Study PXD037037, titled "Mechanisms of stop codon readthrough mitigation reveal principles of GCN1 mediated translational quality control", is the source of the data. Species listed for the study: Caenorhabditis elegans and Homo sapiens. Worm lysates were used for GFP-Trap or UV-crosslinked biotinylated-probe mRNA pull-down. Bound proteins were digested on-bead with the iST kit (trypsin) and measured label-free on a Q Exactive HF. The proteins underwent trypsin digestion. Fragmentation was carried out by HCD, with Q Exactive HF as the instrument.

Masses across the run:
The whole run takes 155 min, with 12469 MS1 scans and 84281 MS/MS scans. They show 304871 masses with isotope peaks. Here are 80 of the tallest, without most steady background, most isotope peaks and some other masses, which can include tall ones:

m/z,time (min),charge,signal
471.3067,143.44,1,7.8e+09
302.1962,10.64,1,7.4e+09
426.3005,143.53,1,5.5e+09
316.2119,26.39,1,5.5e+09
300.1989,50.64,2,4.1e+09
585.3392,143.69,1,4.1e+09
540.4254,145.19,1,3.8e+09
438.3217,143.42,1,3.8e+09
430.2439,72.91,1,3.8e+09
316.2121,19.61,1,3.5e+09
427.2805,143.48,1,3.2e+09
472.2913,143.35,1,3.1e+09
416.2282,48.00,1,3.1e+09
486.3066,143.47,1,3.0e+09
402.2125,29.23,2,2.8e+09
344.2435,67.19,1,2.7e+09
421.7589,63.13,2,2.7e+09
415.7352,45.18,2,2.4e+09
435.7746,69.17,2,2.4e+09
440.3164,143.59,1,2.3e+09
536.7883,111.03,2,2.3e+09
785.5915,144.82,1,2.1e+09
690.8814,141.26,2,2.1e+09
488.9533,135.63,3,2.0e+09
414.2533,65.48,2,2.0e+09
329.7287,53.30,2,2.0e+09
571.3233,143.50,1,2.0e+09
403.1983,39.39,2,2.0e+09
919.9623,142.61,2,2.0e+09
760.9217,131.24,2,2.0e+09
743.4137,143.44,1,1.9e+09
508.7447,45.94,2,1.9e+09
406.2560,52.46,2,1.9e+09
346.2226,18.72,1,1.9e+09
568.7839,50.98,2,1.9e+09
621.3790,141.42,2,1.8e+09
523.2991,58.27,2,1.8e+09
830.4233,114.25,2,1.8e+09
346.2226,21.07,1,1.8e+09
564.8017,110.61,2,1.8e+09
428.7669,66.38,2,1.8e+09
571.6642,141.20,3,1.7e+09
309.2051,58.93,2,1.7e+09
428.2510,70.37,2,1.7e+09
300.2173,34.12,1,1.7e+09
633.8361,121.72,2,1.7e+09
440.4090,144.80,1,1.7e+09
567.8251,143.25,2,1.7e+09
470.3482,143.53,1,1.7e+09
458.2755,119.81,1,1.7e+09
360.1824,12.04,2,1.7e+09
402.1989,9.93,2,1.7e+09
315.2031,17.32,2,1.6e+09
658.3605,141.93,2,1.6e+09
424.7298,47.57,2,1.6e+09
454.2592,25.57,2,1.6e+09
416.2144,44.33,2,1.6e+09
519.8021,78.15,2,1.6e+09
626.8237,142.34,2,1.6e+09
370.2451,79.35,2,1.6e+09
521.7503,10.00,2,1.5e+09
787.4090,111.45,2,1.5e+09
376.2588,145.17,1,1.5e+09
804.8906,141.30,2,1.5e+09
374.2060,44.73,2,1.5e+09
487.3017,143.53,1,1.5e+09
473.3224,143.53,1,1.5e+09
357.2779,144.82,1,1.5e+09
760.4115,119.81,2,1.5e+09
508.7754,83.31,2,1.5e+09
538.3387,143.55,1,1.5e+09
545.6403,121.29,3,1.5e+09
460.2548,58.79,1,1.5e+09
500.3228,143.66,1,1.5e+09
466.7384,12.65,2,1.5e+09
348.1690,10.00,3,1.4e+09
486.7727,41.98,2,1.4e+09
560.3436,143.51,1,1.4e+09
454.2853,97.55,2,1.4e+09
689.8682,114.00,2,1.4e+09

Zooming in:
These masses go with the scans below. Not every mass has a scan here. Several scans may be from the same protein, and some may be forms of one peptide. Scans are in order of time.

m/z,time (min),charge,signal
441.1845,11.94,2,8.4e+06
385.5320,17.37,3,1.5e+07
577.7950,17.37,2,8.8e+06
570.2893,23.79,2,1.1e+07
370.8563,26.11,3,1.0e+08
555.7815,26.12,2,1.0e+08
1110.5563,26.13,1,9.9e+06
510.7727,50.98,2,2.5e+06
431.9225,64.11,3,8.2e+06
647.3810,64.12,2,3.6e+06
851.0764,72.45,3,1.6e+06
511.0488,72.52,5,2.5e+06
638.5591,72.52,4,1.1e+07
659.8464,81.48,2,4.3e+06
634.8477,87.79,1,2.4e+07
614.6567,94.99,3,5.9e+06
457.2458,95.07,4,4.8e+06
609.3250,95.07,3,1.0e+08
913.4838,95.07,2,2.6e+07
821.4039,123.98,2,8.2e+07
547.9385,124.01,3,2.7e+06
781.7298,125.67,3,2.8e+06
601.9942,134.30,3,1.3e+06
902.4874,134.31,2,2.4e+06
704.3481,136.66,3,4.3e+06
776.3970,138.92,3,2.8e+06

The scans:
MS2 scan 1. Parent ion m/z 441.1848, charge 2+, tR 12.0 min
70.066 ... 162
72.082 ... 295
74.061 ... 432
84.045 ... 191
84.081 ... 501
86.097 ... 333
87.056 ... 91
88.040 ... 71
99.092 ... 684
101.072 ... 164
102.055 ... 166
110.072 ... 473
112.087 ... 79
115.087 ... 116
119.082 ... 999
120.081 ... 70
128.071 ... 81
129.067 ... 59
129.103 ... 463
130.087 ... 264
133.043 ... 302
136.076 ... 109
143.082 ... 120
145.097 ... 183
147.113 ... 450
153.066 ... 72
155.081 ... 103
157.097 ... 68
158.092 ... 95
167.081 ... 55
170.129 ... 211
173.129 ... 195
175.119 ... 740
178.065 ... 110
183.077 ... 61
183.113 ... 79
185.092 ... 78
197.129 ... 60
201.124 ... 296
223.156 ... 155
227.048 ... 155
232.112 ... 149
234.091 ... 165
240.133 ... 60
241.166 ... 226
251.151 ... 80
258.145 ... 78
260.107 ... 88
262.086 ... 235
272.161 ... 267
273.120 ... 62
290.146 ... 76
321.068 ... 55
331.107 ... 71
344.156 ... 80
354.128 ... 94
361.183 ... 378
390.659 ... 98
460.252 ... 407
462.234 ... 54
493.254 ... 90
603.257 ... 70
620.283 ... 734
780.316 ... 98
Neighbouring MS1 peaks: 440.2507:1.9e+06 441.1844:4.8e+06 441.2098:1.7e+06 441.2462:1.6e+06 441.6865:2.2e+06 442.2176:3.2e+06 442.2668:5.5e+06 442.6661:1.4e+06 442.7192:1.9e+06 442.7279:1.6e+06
Likeliest peptide: TC[Carbamidomethyl]C[Carbamidomethyl]VADR (prob. 99%)
From: Succinate dehydrogenase [ubiquinone] flavoprotein subunit, mitochondrial (sdha-1, Q09508)
Fragment assignments: y1 at 175.119; y2 at 290.146; y3 at 361.183; y4 at 460.252; y5 at 620.283; y6 at 780.316; y6++ at 390.659; b2 at 262.086; y1-NH3 at 158.092; y2-NH3 at 273.120; y3-NH3 at 344.156; y5-NH3 at 603.257; a1 at 74.061; a2 at 234.091; immonium V at 72.082; immonium D at 88.040; immonium R-NH3 at 112.087; immonium C(cam) at 133.043

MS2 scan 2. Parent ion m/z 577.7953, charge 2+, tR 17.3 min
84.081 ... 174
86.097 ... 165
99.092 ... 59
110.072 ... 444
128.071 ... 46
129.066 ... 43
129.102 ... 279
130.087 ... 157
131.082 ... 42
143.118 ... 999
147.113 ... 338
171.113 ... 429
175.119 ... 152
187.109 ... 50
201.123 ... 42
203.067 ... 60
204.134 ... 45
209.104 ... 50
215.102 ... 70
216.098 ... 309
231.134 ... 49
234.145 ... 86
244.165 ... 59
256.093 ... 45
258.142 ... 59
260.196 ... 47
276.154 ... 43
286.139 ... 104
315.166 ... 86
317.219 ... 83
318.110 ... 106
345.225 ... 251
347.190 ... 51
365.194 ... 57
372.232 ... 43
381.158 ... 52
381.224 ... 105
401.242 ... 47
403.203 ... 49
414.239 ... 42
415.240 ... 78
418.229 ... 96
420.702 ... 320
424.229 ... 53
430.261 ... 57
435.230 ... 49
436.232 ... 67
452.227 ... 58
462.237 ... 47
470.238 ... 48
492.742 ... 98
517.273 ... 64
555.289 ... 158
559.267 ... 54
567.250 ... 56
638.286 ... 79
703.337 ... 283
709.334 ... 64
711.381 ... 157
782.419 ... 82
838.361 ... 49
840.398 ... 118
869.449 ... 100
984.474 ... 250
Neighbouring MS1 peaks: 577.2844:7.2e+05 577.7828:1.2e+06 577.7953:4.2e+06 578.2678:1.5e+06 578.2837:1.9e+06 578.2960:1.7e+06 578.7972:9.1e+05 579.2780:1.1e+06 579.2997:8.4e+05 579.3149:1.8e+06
Likeliest peptide: AVDSAGVHAAEK (prob. 99%)
From: Small-subunit processome (CELE_F27C1.6, P91280)
Fragment assignments: y1 at 147.113; y2 at 276.154; y3 at 347.190; y4 at 418.229; y5 at 555.289; y7 at 711.381; y8 at 782.419; y9 at 869.449; y9++ at 435.230; y10 at 984.474; y10++ at 492.742; b2 at 171.113; b3 at 286.139; y1-H2O at 129.102; y1-NH3 at 130.087; a2 at 143.118; a3 at 258.142; int. AG at 129.066; int. VD-CO at 187.109; int. DS at 203.067; int. HA at 209.104; int. VD at 215.102; int. SAG at 216.098; int. SAGV at 315.166; int. AGVH at 365.194; immonium K-NH3 at 84.081; immonium H at 110.072

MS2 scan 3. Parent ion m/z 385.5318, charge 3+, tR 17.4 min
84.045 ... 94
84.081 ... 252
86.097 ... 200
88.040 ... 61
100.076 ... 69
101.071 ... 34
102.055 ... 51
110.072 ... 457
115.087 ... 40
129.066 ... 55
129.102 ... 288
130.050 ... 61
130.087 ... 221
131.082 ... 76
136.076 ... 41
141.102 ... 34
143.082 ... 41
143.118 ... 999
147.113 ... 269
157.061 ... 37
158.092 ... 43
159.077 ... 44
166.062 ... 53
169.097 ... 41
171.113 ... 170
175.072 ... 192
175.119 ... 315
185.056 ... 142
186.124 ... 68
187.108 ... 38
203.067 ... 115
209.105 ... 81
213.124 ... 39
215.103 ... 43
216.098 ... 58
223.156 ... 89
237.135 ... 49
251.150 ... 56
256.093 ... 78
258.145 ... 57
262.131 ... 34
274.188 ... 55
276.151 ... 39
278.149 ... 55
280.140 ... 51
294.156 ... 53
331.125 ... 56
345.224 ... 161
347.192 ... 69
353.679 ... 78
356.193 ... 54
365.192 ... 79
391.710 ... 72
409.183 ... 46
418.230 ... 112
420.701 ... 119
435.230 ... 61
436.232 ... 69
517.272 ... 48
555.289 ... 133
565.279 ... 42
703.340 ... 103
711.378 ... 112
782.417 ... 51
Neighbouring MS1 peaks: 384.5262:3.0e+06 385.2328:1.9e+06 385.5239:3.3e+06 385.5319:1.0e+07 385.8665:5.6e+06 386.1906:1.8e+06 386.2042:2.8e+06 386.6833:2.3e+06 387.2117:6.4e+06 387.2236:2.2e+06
Same neutral mass as scan 2, at another charge and at about the same time. The peaks in common include that scan's y1, y2, y3, y4, y5, y7, y8 and y9++.
Likeliest peptide: AVDSAGVHAAEK (prob. 99%)
From: Small-subunit processome (CELE_F27C1.6, P91280)
Fragment assignments: y1 at 147.113; y2 at 276.151; y3 at 347.192; y4 at 418.230; y5 at 555.289; y5++ at 278.149; y7 at 711.378; y7++ at 356.193; y8 at 782.417; y8++ at 391.710; y9++ at 435.230; b2 at 171.113; y1-H2O at 129.102; y1-NH3 at 130.087; a2 at 143.118; a3 at 258.145; int. AG-CO at 101.071; int. AA-CO at 115.087; int. AG at 129.066; int. SA-CO at 131.082; int. AA at 143.082; int. SA at 159.077; int. DS-CO at 175.072; int. DS-H2O at 185.056; int. VD-CO at 187.108; int. DS at 203.067; int. HA at 209.105; int. VD at 215.103; int. SAG at 216.098; int. VH at 237.135; int. HAA at 280.140; int. GVH at 294.156; int. DSAG at 331.125; int. AGVH at 365.192; int. HAAE at 409.183; immonium E-H2O at 84.045; immonium K-NH3 at 84.081; immonium D at 88.040; immonium E at 102.055; immonium H at 110.072

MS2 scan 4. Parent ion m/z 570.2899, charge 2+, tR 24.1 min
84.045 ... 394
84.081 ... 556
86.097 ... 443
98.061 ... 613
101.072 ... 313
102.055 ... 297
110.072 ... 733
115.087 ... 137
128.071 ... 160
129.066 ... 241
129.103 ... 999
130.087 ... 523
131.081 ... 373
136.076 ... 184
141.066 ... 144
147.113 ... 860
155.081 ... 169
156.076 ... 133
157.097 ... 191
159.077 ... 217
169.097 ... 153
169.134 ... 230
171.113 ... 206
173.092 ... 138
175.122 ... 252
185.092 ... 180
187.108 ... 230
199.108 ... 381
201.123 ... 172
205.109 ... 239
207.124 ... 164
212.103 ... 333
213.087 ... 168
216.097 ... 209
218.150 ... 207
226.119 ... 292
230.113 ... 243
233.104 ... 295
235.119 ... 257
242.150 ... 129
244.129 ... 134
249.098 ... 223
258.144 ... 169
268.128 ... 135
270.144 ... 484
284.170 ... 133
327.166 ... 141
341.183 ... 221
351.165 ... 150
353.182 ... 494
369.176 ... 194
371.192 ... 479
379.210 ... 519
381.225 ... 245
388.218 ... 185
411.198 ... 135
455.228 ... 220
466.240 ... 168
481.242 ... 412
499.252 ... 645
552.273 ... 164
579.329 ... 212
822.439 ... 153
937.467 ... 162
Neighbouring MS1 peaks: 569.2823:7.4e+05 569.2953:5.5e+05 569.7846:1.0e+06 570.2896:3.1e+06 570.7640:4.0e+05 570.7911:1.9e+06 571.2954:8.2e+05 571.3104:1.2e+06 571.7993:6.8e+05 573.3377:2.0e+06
Likeliest peptide: TTDGK[Carboxymethyl]IYQR (prob. 40%); or other (prob. 60%)
From: Succinate dehydrogenase [ubiquinone] flavoprotein subunit, mitochondrial (sdha-1, Q09508), if the peptide is right
Fragment assignments: y1 at 175.122; y3 at 466.240; y4 at 579.329; y6 at 822.439; y7 at 937.467; b2-H2O at 185.092; immonium Q-NH3 at 84.045; immonium L/I at 86.097; immonium Q at 101.072; immonium Y at 136.076

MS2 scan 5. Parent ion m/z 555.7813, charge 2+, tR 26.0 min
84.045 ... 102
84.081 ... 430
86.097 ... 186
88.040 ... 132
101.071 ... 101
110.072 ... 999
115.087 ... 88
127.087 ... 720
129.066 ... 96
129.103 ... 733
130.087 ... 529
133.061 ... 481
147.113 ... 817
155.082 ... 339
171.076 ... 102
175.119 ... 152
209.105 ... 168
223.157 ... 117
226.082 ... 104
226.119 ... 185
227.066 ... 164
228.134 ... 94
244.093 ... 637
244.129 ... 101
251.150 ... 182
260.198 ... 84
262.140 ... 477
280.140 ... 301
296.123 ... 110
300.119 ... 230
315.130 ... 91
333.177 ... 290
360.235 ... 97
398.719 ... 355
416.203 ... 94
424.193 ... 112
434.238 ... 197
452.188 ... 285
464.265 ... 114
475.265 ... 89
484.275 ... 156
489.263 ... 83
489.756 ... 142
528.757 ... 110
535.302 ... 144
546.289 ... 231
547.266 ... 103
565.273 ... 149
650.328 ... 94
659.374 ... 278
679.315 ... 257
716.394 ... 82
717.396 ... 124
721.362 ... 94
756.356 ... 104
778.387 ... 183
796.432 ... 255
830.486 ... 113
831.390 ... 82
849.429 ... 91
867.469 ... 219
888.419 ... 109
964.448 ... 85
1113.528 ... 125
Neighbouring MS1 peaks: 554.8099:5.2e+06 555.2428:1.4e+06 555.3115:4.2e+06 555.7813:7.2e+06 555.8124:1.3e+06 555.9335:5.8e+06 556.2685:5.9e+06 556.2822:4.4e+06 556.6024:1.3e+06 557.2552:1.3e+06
Likeliest peptide: DQAHLNVADK (prob. 99%)
From: Succinate dehydrogenase [ubiquinone] flavoprotein subunit, mitochondrial (sdha-1, Q09508)
Fragment assignments: y1 at 147.113; y2 at 262.140; y3 at 333.177; y5 at 546.289; y6 at 659.374; y7 at 796.432; y7++ at 398.719; y8 at 867.469; y8++ at 434.238; b2 at 244.093; b3 at 315.130; b4 at 452.188; b5 at 565.273; b6 at 679.315; b7 at 778.387; b8 at 849.429; b9 at 964.448; y1-H2O at 129.103; y1-NH3 at 130.087; y2-H2O at 244.129; y9-H2O++ at 489.263; y9-NH3++ at 489.756; b2-H2O at 226.082; b2-NH3 at 227.066; a1 at 88.040; a4 at 424.193; precursor-NH3++ at 547.266; int. AH at 209.105; int. HL-CO at 223.157; int. LN at 228.134; int. HL at 251.150; int. HLNV at 464.265; immonium Q-NH3 at 84.045; immonium K-NH3 at 84.081; immonium L/I at 86.097; immonium Q at 101.071; immonium H at 110.072

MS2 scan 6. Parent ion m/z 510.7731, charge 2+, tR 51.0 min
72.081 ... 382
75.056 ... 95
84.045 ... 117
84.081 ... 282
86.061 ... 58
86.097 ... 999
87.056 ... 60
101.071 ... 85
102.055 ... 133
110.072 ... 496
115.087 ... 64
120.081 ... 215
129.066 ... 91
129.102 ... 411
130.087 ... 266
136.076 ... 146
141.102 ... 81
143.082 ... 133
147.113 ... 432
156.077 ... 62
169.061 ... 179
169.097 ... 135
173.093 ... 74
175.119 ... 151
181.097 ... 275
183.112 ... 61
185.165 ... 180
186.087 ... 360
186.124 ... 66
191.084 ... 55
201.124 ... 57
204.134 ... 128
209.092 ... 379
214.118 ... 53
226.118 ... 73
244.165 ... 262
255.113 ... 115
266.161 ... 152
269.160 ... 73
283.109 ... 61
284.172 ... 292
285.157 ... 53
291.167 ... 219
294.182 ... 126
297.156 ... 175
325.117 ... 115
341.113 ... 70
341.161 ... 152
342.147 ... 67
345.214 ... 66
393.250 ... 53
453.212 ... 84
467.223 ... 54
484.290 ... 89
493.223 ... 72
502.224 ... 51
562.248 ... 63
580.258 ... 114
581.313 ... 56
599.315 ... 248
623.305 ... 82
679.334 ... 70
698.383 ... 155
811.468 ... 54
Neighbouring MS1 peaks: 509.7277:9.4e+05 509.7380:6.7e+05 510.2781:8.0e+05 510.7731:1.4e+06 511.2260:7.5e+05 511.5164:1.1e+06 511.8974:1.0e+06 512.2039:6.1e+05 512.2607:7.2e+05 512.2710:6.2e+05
Likeliest peptide: GQVLN[Deamidated]YTPK (prob. 98%)
From: Succinate dehydrogenase [ubiquinone] flavoprotein subunit, mitochondrial (sdha-1, Q09508)
Fragment assignments: y1 at 147.113; y2 at 244.165; y3 at 345.214; y5 at 623.305; b2 at 186.087; b3 at 285.157; y1-H2O at 129.102; y1-NH3 at 130.087; b2-NH3 at 169.061; immonium V at 72.081; immonium Q-NH3 at 84.045; immonium K-NH3 at 84.081; immonium L/I at 86.097; immonium Q at 101.071; immonium Y at 136.076

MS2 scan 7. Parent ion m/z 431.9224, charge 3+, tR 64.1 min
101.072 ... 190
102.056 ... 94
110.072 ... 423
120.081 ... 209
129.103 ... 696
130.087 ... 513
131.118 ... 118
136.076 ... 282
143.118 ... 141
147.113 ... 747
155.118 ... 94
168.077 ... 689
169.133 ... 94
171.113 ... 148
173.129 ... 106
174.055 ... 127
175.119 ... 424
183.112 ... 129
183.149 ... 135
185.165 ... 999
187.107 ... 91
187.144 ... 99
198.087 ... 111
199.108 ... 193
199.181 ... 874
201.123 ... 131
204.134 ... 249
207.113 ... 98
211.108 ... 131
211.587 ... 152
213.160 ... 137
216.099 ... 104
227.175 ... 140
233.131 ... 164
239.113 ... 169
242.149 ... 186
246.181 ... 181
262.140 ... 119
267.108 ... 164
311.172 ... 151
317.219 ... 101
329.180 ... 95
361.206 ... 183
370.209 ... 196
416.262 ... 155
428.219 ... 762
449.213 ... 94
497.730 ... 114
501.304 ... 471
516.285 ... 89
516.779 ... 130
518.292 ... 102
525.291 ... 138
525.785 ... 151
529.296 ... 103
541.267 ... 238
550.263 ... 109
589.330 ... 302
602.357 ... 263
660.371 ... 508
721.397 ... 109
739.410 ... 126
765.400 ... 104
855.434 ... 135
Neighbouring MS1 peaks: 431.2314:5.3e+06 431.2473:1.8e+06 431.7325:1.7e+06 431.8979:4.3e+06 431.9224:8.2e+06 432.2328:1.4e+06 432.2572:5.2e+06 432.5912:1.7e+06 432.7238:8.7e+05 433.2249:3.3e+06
Likeliest peptide: LLQSIHTPGTVK (prob. 99%)
From: Small-subunit processome (CELE_F27C1.6, P91280)
Fragment assignments: y1 at 147.113; y2 at 246.181; y5 at 501.304; y6 at 602.357; y7 at 739.410; y7++ at 370.209; b2 at 227.175; y1-H2O at 129.103; y1-NH3 at 130.087; y5-H2O++ at 242.149; y7-H2O at 721.397; y7-H2O++ at 361.206; y10-H2O++ at 525.291; y10-NH3++ at 525.785; b10-NH3++ at 516.285; a2 at 199.181; int. LQS-H2O at 311.172; int. LQS at 329.180; immonium Q at 101.072; immonium H at 110.072

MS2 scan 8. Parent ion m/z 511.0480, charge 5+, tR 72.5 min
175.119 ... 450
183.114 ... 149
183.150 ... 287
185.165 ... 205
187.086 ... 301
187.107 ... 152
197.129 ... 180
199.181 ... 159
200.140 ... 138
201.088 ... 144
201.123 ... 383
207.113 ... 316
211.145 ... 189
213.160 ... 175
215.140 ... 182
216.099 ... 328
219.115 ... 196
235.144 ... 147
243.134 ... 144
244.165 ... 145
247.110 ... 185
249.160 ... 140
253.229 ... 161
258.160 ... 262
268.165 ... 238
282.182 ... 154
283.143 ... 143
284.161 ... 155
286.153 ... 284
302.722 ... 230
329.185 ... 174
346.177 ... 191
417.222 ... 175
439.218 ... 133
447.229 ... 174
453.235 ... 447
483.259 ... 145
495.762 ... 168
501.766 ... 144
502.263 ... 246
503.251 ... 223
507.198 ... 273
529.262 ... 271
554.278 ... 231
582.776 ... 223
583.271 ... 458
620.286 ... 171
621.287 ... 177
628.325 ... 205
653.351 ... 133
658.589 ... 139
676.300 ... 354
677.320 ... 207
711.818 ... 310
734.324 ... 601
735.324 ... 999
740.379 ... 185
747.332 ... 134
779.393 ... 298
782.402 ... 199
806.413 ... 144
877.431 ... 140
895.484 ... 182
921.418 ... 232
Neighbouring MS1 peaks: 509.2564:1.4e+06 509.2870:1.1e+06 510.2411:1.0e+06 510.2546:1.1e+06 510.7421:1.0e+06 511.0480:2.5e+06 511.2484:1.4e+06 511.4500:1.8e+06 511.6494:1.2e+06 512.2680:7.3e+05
Likeliest peptide: KGDEVVPGLYAAGEC[Carbamidomethyl]GAHSVHGANR (prob. 99%)
From: Succinate dehydrogenase [ubiquinone] flavoprotein subunit, mitochondrial (sdha-1, Q09508)
Fragment assignments: y1 at 175.119; y4 at 417.222; y5 at 554.278; y6 at 653.351; y7 at 740.379; y8 at 877.431; y8++ at 439.218; y10++ at 503.251; y11++ at 583.271; y13++ at 676.300; y14++ at 711.818; y15++ at 747.332; b5 at 529.262; b6 at 628.325; b8 at 782.402; b9 at 895.484; b3-H2O at 283.143; int. PGL at 268.165; int. PGLYA at 502.263

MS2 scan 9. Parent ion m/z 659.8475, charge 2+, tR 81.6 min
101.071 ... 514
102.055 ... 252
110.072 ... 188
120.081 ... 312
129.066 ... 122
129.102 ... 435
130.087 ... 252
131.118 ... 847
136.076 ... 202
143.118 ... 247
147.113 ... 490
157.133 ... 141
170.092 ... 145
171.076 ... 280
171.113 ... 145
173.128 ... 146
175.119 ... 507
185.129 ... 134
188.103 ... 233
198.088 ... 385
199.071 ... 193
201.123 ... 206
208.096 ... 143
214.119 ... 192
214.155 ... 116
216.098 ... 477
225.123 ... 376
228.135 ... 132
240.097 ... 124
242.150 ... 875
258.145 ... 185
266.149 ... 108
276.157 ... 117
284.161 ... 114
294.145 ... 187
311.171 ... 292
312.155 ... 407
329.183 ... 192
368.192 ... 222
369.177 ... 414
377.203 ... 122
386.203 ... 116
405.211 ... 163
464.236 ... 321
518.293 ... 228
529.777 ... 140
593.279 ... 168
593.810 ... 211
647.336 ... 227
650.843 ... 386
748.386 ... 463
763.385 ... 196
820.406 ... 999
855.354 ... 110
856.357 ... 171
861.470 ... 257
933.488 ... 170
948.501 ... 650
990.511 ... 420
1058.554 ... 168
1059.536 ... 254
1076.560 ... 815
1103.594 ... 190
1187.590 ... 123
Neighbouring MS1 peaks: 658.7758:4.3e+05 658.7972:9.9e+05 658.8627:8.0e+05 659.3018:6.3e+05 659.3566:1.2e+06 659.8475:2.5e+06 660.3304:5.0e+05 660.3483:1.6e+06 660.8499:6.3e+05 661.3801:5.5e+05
Likeliest peptide: QSLGIGGLESTEK (prob. 99%)
From: Small-subunit processome (CELE_F27C1.6, P91280)
Fragment assignments: y1 at 147.113; y2 at 276.157; y3 at 377.203; y4 at 464.236; y5 at 593.279; y7 at 763.385; y8 at 820.406; y9 at 933.488; y10 at 990.511; y11 at 1103.594; b2 at 216.098; b3 at 329.183; b4 at 386.203; y1-H2O at 129.102; y1-NH3 at 130.087; y2-H2O at 258.145; b2-H2O at 198.088; b2-NH3 at 199.071; b3-H2O at 311.171; b3-NH3 at 312.155; b4-H2O at 368.192; b4-NH3 at 369.177; a1 at 101.071; a2 at 188.103; precursor-H2O++ at 650.843; int. LG-CO at 143.118; int. LG at 171.113; int. SL-CO at 173.128; int. SL at 201.123; int. GIG at 228.135; immonium E at 102.055

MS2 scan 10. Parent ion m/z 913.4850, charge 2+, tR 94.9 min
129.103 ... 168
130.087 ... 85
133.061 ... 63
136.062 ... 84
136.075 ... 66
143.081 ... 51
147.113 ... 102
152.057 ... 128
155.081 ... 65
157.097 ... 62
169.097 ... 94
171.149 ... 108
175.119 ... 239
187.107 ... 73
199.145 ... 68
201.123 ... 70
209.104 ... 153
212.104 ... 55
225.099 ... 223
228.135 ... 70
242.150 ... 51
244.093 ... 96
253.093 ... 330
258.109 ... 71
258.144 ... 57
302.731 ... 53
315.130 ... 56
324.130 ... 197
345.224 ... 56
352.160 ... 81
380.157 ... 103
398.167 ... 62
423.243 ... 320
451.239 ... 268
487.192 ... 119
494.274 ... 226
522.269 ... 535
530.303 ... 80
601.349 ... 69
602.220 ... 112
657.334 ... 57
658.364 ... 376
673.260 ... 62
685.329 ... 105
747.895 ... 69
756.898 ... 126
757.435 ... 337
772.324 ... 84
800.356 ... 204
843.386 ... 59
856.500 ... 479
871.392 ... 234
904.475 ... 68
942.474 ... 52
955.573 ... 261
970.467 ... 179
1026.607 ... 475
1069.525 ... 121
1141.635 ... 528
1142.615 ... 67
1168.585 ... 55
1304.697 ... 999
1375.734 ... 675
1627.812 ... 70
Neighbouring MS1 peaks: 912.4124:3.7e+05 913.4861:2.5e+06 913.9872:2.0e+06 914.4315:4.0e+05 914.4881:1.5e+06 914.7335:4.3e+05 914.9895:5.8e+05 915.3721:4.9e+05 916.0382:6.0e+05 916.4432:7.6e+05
Likeliest peptide: VVDHAYDAVVVGAGGAGLR (prob. 99%)
From: Succinate dehydrogenase [ubiquinone] flavoprotein subunit, mitochondrial (sdha-1, Q09508)
Fragment assignments: y1 at 175.119; y3 at 345.224; y6 at 530.303; y7 at 601.349; y8 at 658.364; y9 at 757.435; y10 at 856.500; y11 at 955.573; y12 at 1026.607; y13 at 1141.635; y14 at 1304.697; y15 at 1375.734; y16++ at 756.898; y17 at 1627.812; b2 at 199.145; b5 at 522.269; b6 at 685.329; b7 at 800.356; b8 at 871.392; b9 at 970.467; b10 at 1069.525; b11 at 1168.585; y16-H2O++ at 747.895; a2 at 171.149; a5 at 494.274; a6 at 657.334; a9 at 942.474; precursor-H2O++ at 904.475; int. VG-CO at 129.103; int. VG at 157.097; int. HA at 209.104; int. DH-CO at 225.099; int. VGA at 228.135; int. AGL at 242.150; int. DH at 253.093; int. DHA at 324.130; int. VDH at 352.160; int. DHAY at 487.192; immonium Y at 136.075

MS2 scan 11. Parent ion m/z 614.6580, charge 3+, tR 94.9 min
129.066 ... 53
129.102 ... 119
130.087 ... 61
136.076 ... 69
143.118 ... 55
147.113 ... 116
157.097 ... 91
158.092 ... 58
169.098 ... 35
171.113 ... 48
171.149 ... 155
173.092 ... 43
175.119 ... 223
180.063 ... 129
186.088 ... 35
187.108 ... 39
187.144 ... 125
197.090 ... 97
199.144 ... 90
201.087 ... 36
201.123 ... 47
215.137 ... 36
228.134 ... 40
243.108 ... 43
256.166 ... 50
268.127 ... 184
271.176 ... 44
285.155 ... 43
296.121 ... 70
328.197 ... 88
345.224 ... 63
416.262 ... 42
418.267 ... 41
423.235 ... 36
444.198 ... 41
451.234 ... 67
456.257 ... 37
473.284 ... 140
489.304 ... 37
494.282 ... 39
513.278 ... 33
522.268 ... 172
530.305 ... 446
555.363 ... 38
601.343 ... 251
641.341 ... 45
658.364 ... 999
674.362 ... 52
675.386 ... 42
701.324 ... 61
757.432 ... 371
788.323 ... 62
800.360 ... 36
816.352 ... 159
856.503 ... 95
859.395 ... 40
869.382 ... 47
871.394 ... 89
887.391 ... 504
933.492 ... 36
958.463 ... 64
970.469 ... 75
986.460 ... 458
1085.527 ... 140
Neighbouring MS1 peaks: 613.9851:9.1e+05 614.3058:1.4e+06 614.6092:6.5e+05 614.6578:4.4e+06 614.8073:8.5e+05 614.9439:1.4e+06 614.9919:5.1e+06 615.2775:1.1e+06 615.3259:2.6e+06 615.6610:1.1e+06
Likeliest peptide: none found

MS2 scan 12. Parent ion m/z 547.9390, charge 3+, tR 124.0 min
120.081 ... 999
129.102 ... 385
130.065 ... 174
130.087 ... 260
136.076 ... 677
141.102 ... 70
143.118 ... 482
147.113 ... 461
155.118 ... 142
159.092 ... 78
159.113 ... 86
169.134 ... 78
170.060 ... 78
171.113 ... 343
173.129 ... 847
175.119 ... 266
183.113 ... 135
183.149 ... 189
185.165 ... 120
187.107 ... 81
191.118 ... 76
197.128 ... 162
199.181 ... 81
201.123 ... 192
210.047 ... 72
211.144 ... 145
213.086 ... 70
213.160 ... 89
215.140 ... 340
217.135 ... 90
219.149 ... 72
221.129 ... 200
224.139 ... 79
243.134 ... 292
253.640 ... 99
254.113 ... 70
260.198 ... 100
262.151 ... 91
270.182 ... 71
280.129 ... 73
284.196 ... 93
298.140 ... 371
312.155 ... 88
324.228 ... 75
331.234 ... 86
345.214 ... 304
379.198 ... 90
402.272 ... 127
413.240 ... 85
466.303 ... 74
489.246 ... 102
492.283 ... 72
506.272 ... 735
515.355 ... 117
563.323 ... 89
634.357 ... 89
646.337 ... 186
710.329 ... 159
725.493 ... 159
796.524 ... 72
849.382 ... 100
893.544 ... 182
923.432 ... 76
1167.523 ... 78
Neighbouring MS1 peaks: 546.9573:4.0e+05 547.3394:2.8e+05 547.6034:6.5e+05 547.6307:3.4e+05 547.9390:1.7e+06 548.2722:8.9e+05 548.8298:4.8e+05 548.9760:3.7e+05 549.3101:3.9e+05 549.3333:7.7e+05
Likeliest peptide: AVIELENYGM[Oxidation]PFSR (prob. 99%)
From: Succinate dehydrogenase [ubiquinone] flavoprotein subunit, mitochondrial (sdha-1, Q09508)
Fragment assignments: y1 at 175.119; y2 at 262.151; y4 at 506.272; y4++ at 253.640; y6 at 710.329; b2 at 171.113; b3 at 284.196; b4 at 413.240; y4-NH3 at 489.246; y8-CH4SO at 923.432; a2 at 143.118; immonium F at 120.081; immonium Y at 136.076

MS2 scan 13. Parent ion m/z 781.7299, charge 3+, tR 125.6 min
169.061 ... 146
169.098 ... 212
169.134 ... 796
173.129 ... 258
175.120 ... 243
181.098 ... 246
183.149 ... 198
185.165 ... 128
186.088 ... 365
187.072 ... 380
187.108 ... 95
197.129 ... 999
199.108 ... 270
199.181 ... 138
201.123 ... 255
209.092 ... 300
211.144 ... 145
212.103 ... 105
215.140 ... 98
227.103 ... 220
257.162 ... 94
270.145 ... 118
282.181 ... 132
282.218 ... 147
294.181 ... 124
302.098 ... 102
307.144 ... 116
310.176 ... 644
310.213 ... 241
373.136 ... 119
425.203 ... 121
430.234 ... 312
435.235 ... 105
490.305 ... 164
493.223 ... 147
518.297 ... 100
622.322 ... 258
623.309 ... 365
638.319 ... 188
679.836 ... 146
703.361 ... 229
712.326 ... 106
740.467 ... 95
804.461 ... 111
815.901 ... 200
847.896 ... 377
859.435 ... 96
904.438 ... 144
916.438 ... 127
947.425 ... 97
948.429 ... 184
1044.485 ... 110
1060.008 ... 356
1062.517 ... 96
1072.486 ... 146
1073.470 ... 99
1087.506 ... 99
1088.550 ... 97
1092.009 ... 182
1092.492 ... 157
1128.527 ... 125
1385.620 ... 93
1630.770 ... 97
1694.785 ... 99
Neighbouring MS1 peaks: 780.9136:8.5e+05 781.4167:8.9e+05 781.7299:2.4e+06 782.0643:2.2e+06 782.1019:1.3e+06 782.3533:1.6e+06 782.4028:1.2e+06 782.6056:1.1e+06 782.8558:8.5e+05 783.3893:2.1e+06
Likeliest peptide: EPIPVIPTVHYNM[Oxidation]GGVPTN[Deamidated]YK (prob. 80%); or other (prob. 20%)
From: Succinate dehydrogenase [ubiquinone] flavoprotein subunit, mitochondrial (sdha-1, Q09508), if the peptide is right
Fragment assignments: y2 at 310.176; y3 at 425.203; y5 at 623.309; y15 at 1694.785; y15++ at 847.896; y16++ at 904.438; b2 at 227.103; y15-CH4SO++ at 815.901; b2-H2O at 209.092; b5-H2O at 518.297; a2 at 199.108; int. IPV at 310.213; int. PTVH at 435.235

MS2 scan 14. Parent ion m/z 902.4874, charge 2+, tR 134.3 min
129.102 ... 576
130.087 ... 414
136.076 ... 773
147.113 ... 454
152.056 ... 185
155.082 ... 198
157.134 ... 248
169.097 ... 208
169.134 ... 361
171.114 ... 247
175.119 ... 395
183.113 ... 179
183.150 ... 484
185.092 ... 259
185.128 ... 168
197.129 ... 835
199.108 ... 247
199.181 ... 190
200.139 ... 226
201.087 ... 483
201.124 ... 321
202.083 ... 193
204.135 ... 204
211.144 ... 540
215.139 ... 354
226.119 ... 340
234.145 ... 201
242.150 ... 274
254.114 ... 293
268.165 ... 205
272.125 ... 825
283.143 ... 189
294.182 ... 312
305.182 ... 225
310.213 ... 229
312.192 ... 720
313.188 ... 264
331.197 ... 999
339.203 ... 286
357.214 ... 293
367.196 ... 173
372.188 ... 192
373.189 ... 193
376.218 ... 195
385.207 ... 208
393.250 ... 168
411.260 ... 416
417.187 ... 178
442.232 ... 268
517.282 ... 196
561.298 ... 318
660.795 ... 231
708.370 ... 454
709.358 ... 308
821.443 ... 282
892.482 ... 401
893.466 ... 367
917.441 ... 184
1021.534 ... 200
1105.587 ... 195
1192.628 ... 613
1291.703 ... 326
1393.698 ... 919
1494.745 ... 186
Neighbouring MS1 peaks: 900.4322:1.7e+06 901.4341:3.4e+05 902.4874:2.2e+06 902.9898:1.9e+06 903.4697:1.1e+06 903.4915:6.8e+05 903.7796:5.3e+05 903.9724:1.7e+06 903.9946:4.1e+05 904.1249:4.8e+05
Likeliest peptide: VPITPFQQALSYQPSK (prob. 99%)
From: RNA polymerase I associated factor, A49-like protein (rpoa-49, Q95X83)
Fragment assignments: y1 at 147.113; y2 at 234.145; y3 at 331.197; y6 at 709.358; y8 at 893.466; y9 at 1021.534; b2 at 197.129; b3 at 310.213; b4 at 411.260; y1-H2O at 129.102; y1-NH3 at 130.087; y3-H2O at 313.188; y4-NH3 at 442.232; b4-H2O at 393.250; a2 at 169.134; int. PIT-H2O at 294.182; int. PIT at 312.192; int. PFQ at 373.189; immonium Y at 136.076

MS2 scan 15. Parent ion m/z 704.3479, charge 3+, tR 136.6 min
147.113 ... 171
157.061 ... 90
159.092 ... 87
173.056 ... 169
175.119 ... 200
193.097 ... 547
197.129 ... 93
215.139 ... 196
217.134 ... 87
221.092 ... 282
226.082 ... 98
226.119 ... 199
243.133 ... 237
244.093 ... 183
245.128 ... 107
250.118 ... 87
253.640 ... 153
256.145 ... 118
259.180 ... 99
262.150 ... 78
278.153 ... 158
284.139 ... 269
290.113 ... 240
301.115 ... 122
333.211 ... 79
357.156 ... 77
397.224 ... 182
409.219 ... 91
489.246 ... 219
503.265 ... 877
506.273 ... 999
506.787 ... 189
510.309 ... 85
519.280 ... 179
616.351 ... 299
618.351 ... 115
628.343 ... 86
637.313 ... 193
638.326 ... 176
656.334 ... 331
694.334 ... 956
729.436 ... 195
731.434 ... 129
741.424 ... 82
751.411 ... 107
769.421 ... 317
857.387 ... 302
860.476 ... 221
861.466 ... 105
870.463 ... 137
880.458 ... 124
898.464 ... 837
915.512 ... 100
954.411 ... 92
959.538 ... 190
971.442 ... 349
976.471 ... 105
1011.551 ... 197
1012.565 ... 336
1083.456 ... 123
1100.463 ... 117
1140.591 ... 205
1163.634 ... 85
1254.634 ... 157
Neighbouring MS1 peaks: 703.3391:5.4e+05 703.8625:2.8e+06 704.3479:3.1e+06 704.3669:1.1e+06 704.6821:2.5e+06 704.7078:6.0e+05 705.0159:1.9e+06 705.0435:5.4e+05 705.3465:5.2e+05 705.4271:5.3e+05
Relative to scan 12, the neutral mass is about 469.23 Da heavier. The peaks in common include that scan's y1, y2, y4 and y4++.
Likeliest peptide: EAERAVIELENYGMPFSR (prob. 99%)
From: Succinate dehydrogenase [ubiquinone] flavoprotein subunit, mitochondrial (sdha-1, Q09508)
Fragment assignments: y1 at 175.119; y2 at 262.150; y3 at 409.219; y4 at 506.273; y4++ at 253.640; y5 at 637.313; y6 at 694.334; y8 at 971.442; b6 at 656.334; b7 at 769.421; b8 at 898.464; b9 at 1011.551; b10 at 1140.591; b11 at 1254.634; y2-NH3 at 245.128; y4-NH3 at 489.246; y8-NH3 at 954.411; y9-NH3 at 1083.456; b6-H2O at 638.326; b7-H2O at 751.411; b8-H2O at 880.458; a6 at 628.343; a7 at 741.424; a8 at 870.463; int. IE-CO at 215.139; int. EN-H2O at 226.082; int. IE at 243.133; int. EN at 244.093
Further peaks fit a co-eluting peptide: GYSSPWILPQMK, 2+, precursor 703.86. Ions: y1 at 147.113; b2 at 221.092; y2 at 278.153; y4 at 503.265; y5 at 616.351; y6 at 729.436; y7 at 915.512; y8 at 1012.565

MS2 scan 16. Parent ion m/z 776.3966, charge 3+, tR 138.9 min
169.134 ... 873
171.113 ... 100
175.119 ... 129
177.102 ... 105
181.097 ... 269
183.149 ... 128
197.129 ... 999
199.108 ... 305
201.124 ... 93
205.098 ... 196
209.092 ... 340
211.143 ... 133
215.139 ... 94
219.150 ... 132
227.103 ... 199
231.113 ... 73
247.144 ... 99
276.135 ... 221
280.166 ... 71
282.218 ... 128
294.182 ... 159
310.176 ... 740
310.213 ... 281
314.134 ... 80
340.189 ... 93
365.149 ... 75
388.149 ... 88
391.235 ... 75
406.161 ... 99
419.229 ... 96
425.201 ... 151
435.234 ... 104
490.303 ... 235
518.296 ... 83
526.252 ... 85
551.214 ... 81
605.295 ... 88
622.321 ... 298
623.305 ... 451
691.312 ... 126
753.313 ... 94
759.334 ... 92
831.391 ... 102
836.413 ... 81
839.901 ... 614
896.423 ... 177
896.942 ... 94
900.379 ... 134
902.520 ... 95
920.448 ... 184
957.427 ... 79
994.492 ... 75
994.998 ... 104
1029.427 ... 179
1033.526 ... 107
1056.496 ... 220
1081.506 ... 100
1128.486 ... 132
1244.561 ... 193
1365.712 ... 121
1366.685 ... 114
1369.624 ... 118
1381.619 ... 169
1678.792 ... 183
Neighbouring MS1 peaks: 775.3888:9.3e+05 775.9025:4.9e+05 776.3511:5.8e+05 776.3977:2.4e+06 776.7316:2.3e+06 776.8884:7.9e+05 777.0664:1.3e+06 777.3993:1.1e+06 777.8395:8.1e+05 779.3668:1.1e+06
Likeliest peptide: EPIPVIPTVHYNMGGVPTN[Deamidated]YK (prob. 99%)
From: Succinate dehydrogenase [ubiquinone] flavoprotein subunit, mitochondrial (sdha-1, Q09508)
Fragment assignments: y2 at 310.176; y3 at 425.201; y4 at 526.252; y5 at 623.305; y8 at 836.413; y10 at 1081.506; y11 at 1244.561; y12 at 1381.619; y12++ at 691.312; y15 at 1678.792; y15++ at 839.901; y18++ at 994.492; b2 at 227.103; b3 at 340.189; y5-H2O at 605.295; y15-NH3++ at 831.391; b2-H2O at 209.092; b4-H2O at 419.229; b5-H2O at 518.296; a2 at 199.108; int. IPV at 310.213; int. PTN[Deamidated] at 314.134; int. PTVH at 435.234; y18++ isotope at 994.998

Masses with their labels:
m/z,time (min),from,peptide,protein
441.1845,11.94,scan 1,TC[Carbamidomethyl]C[Carbamidomethyl]VADR,sdha-1
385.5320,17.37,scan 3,AVDSAGVHAAEK,Small-subunit processome (P91280)
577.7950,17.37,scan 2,AVDSAGVHAAEK,Small-subunit processome (P91280)
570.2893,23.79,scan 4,TTDGK[Carboxymethyl]IYQR (only a guess),"sdha-1, if the peptide is right"
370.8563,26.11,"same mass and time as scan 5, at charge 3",DQAHLNVADK,sdha-1
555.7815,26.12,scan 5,DQAHLNVADK,sdha-1
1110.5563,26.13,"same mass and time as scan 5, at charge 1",DQAHLNVADK,sdha-1
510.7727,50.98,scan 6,GQVLN[Deamidated]YTPK,sdha-1
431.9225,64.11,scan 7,LLQSIHTPGTVK,Small-subunit processome (P91280)
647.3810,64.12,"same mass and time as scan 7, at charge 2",LLQSIHTPGTVK,Small-subunit processome (P91280)
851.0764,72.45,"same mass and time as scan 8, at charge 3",KGDEVVPGLYAAGEC[Carbamidomethyl]GAHSVHGANR,sdha-1
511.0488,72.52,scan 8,KGDEVVPGLYAAGEC[Carbamidomethyl]GAHSVHGANR,sdha-1
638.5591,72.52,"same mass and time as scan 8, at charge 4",KGDEVVPGLYAAGEC[Carbamidomethyl]GAHSVHGANR,sdha-1
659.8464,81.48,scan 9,QSLGIGGLESTEK,Small-subunit processome (P91280)
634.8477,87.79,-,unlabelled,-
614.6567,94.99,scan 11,unlabelled,-
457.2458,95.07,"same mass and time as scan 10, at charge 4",VVDHAYDAVVVGAGGAGLR,sdha-1
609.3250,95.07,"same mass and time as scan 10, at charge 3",VVDHAYDAVVVGAGGAGLR,sdha-1
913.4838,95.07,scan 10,VVDHAYDAVVVGAGGAGLR,sdha-1
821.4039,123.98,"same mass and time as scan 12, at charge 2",AVIELENYGM[Oxidation]PFSR,sdha-1
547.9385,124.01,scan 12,AVIELENYGM[Oxidation]PFSR,sdha-1
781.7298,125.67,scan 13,EPIPVIPTVHYNM[Oxidation]GGVPTN[Deamidated]YK (uncertain),"sdha-1, if the peptide is right"
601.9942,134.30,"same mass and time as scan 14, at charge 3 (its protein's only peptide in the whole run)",VPITPFQQALSYQPSK,rpoa-49 (rests on one peptide)
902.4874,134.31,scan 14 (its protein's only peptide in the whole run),VPITPFQQALSYQPSK,rpoa-49 (rests on one peptide)
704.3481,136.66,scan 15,EAERAVIELENYGMPFSR,sdha-1
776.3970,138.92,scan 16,EPIPVIPTVHYNMGGVPTN[Deamidated]YK,sdha-1

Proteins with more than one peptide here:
- Scans 1, 5, 6, 8, 10, 12, 15 and 16: 8 peptides of Succinate dehydrogenase [ubiquinone] flavoprotein subunit, mitochondrial (sdha-1, Q09508). These scans cover residues 38-56, 126-143, 170-176, 379-433 and 527-536 of its 646 residues. Scans 4 and 13 may belong here too.
- Scans 2, 3, 7 and 9: 3 peptides of Small-subunit processome (CELE_F27C1.6, P91280). These scans cover residues 15-26, 59-71 and 449-460 of its 647 residues.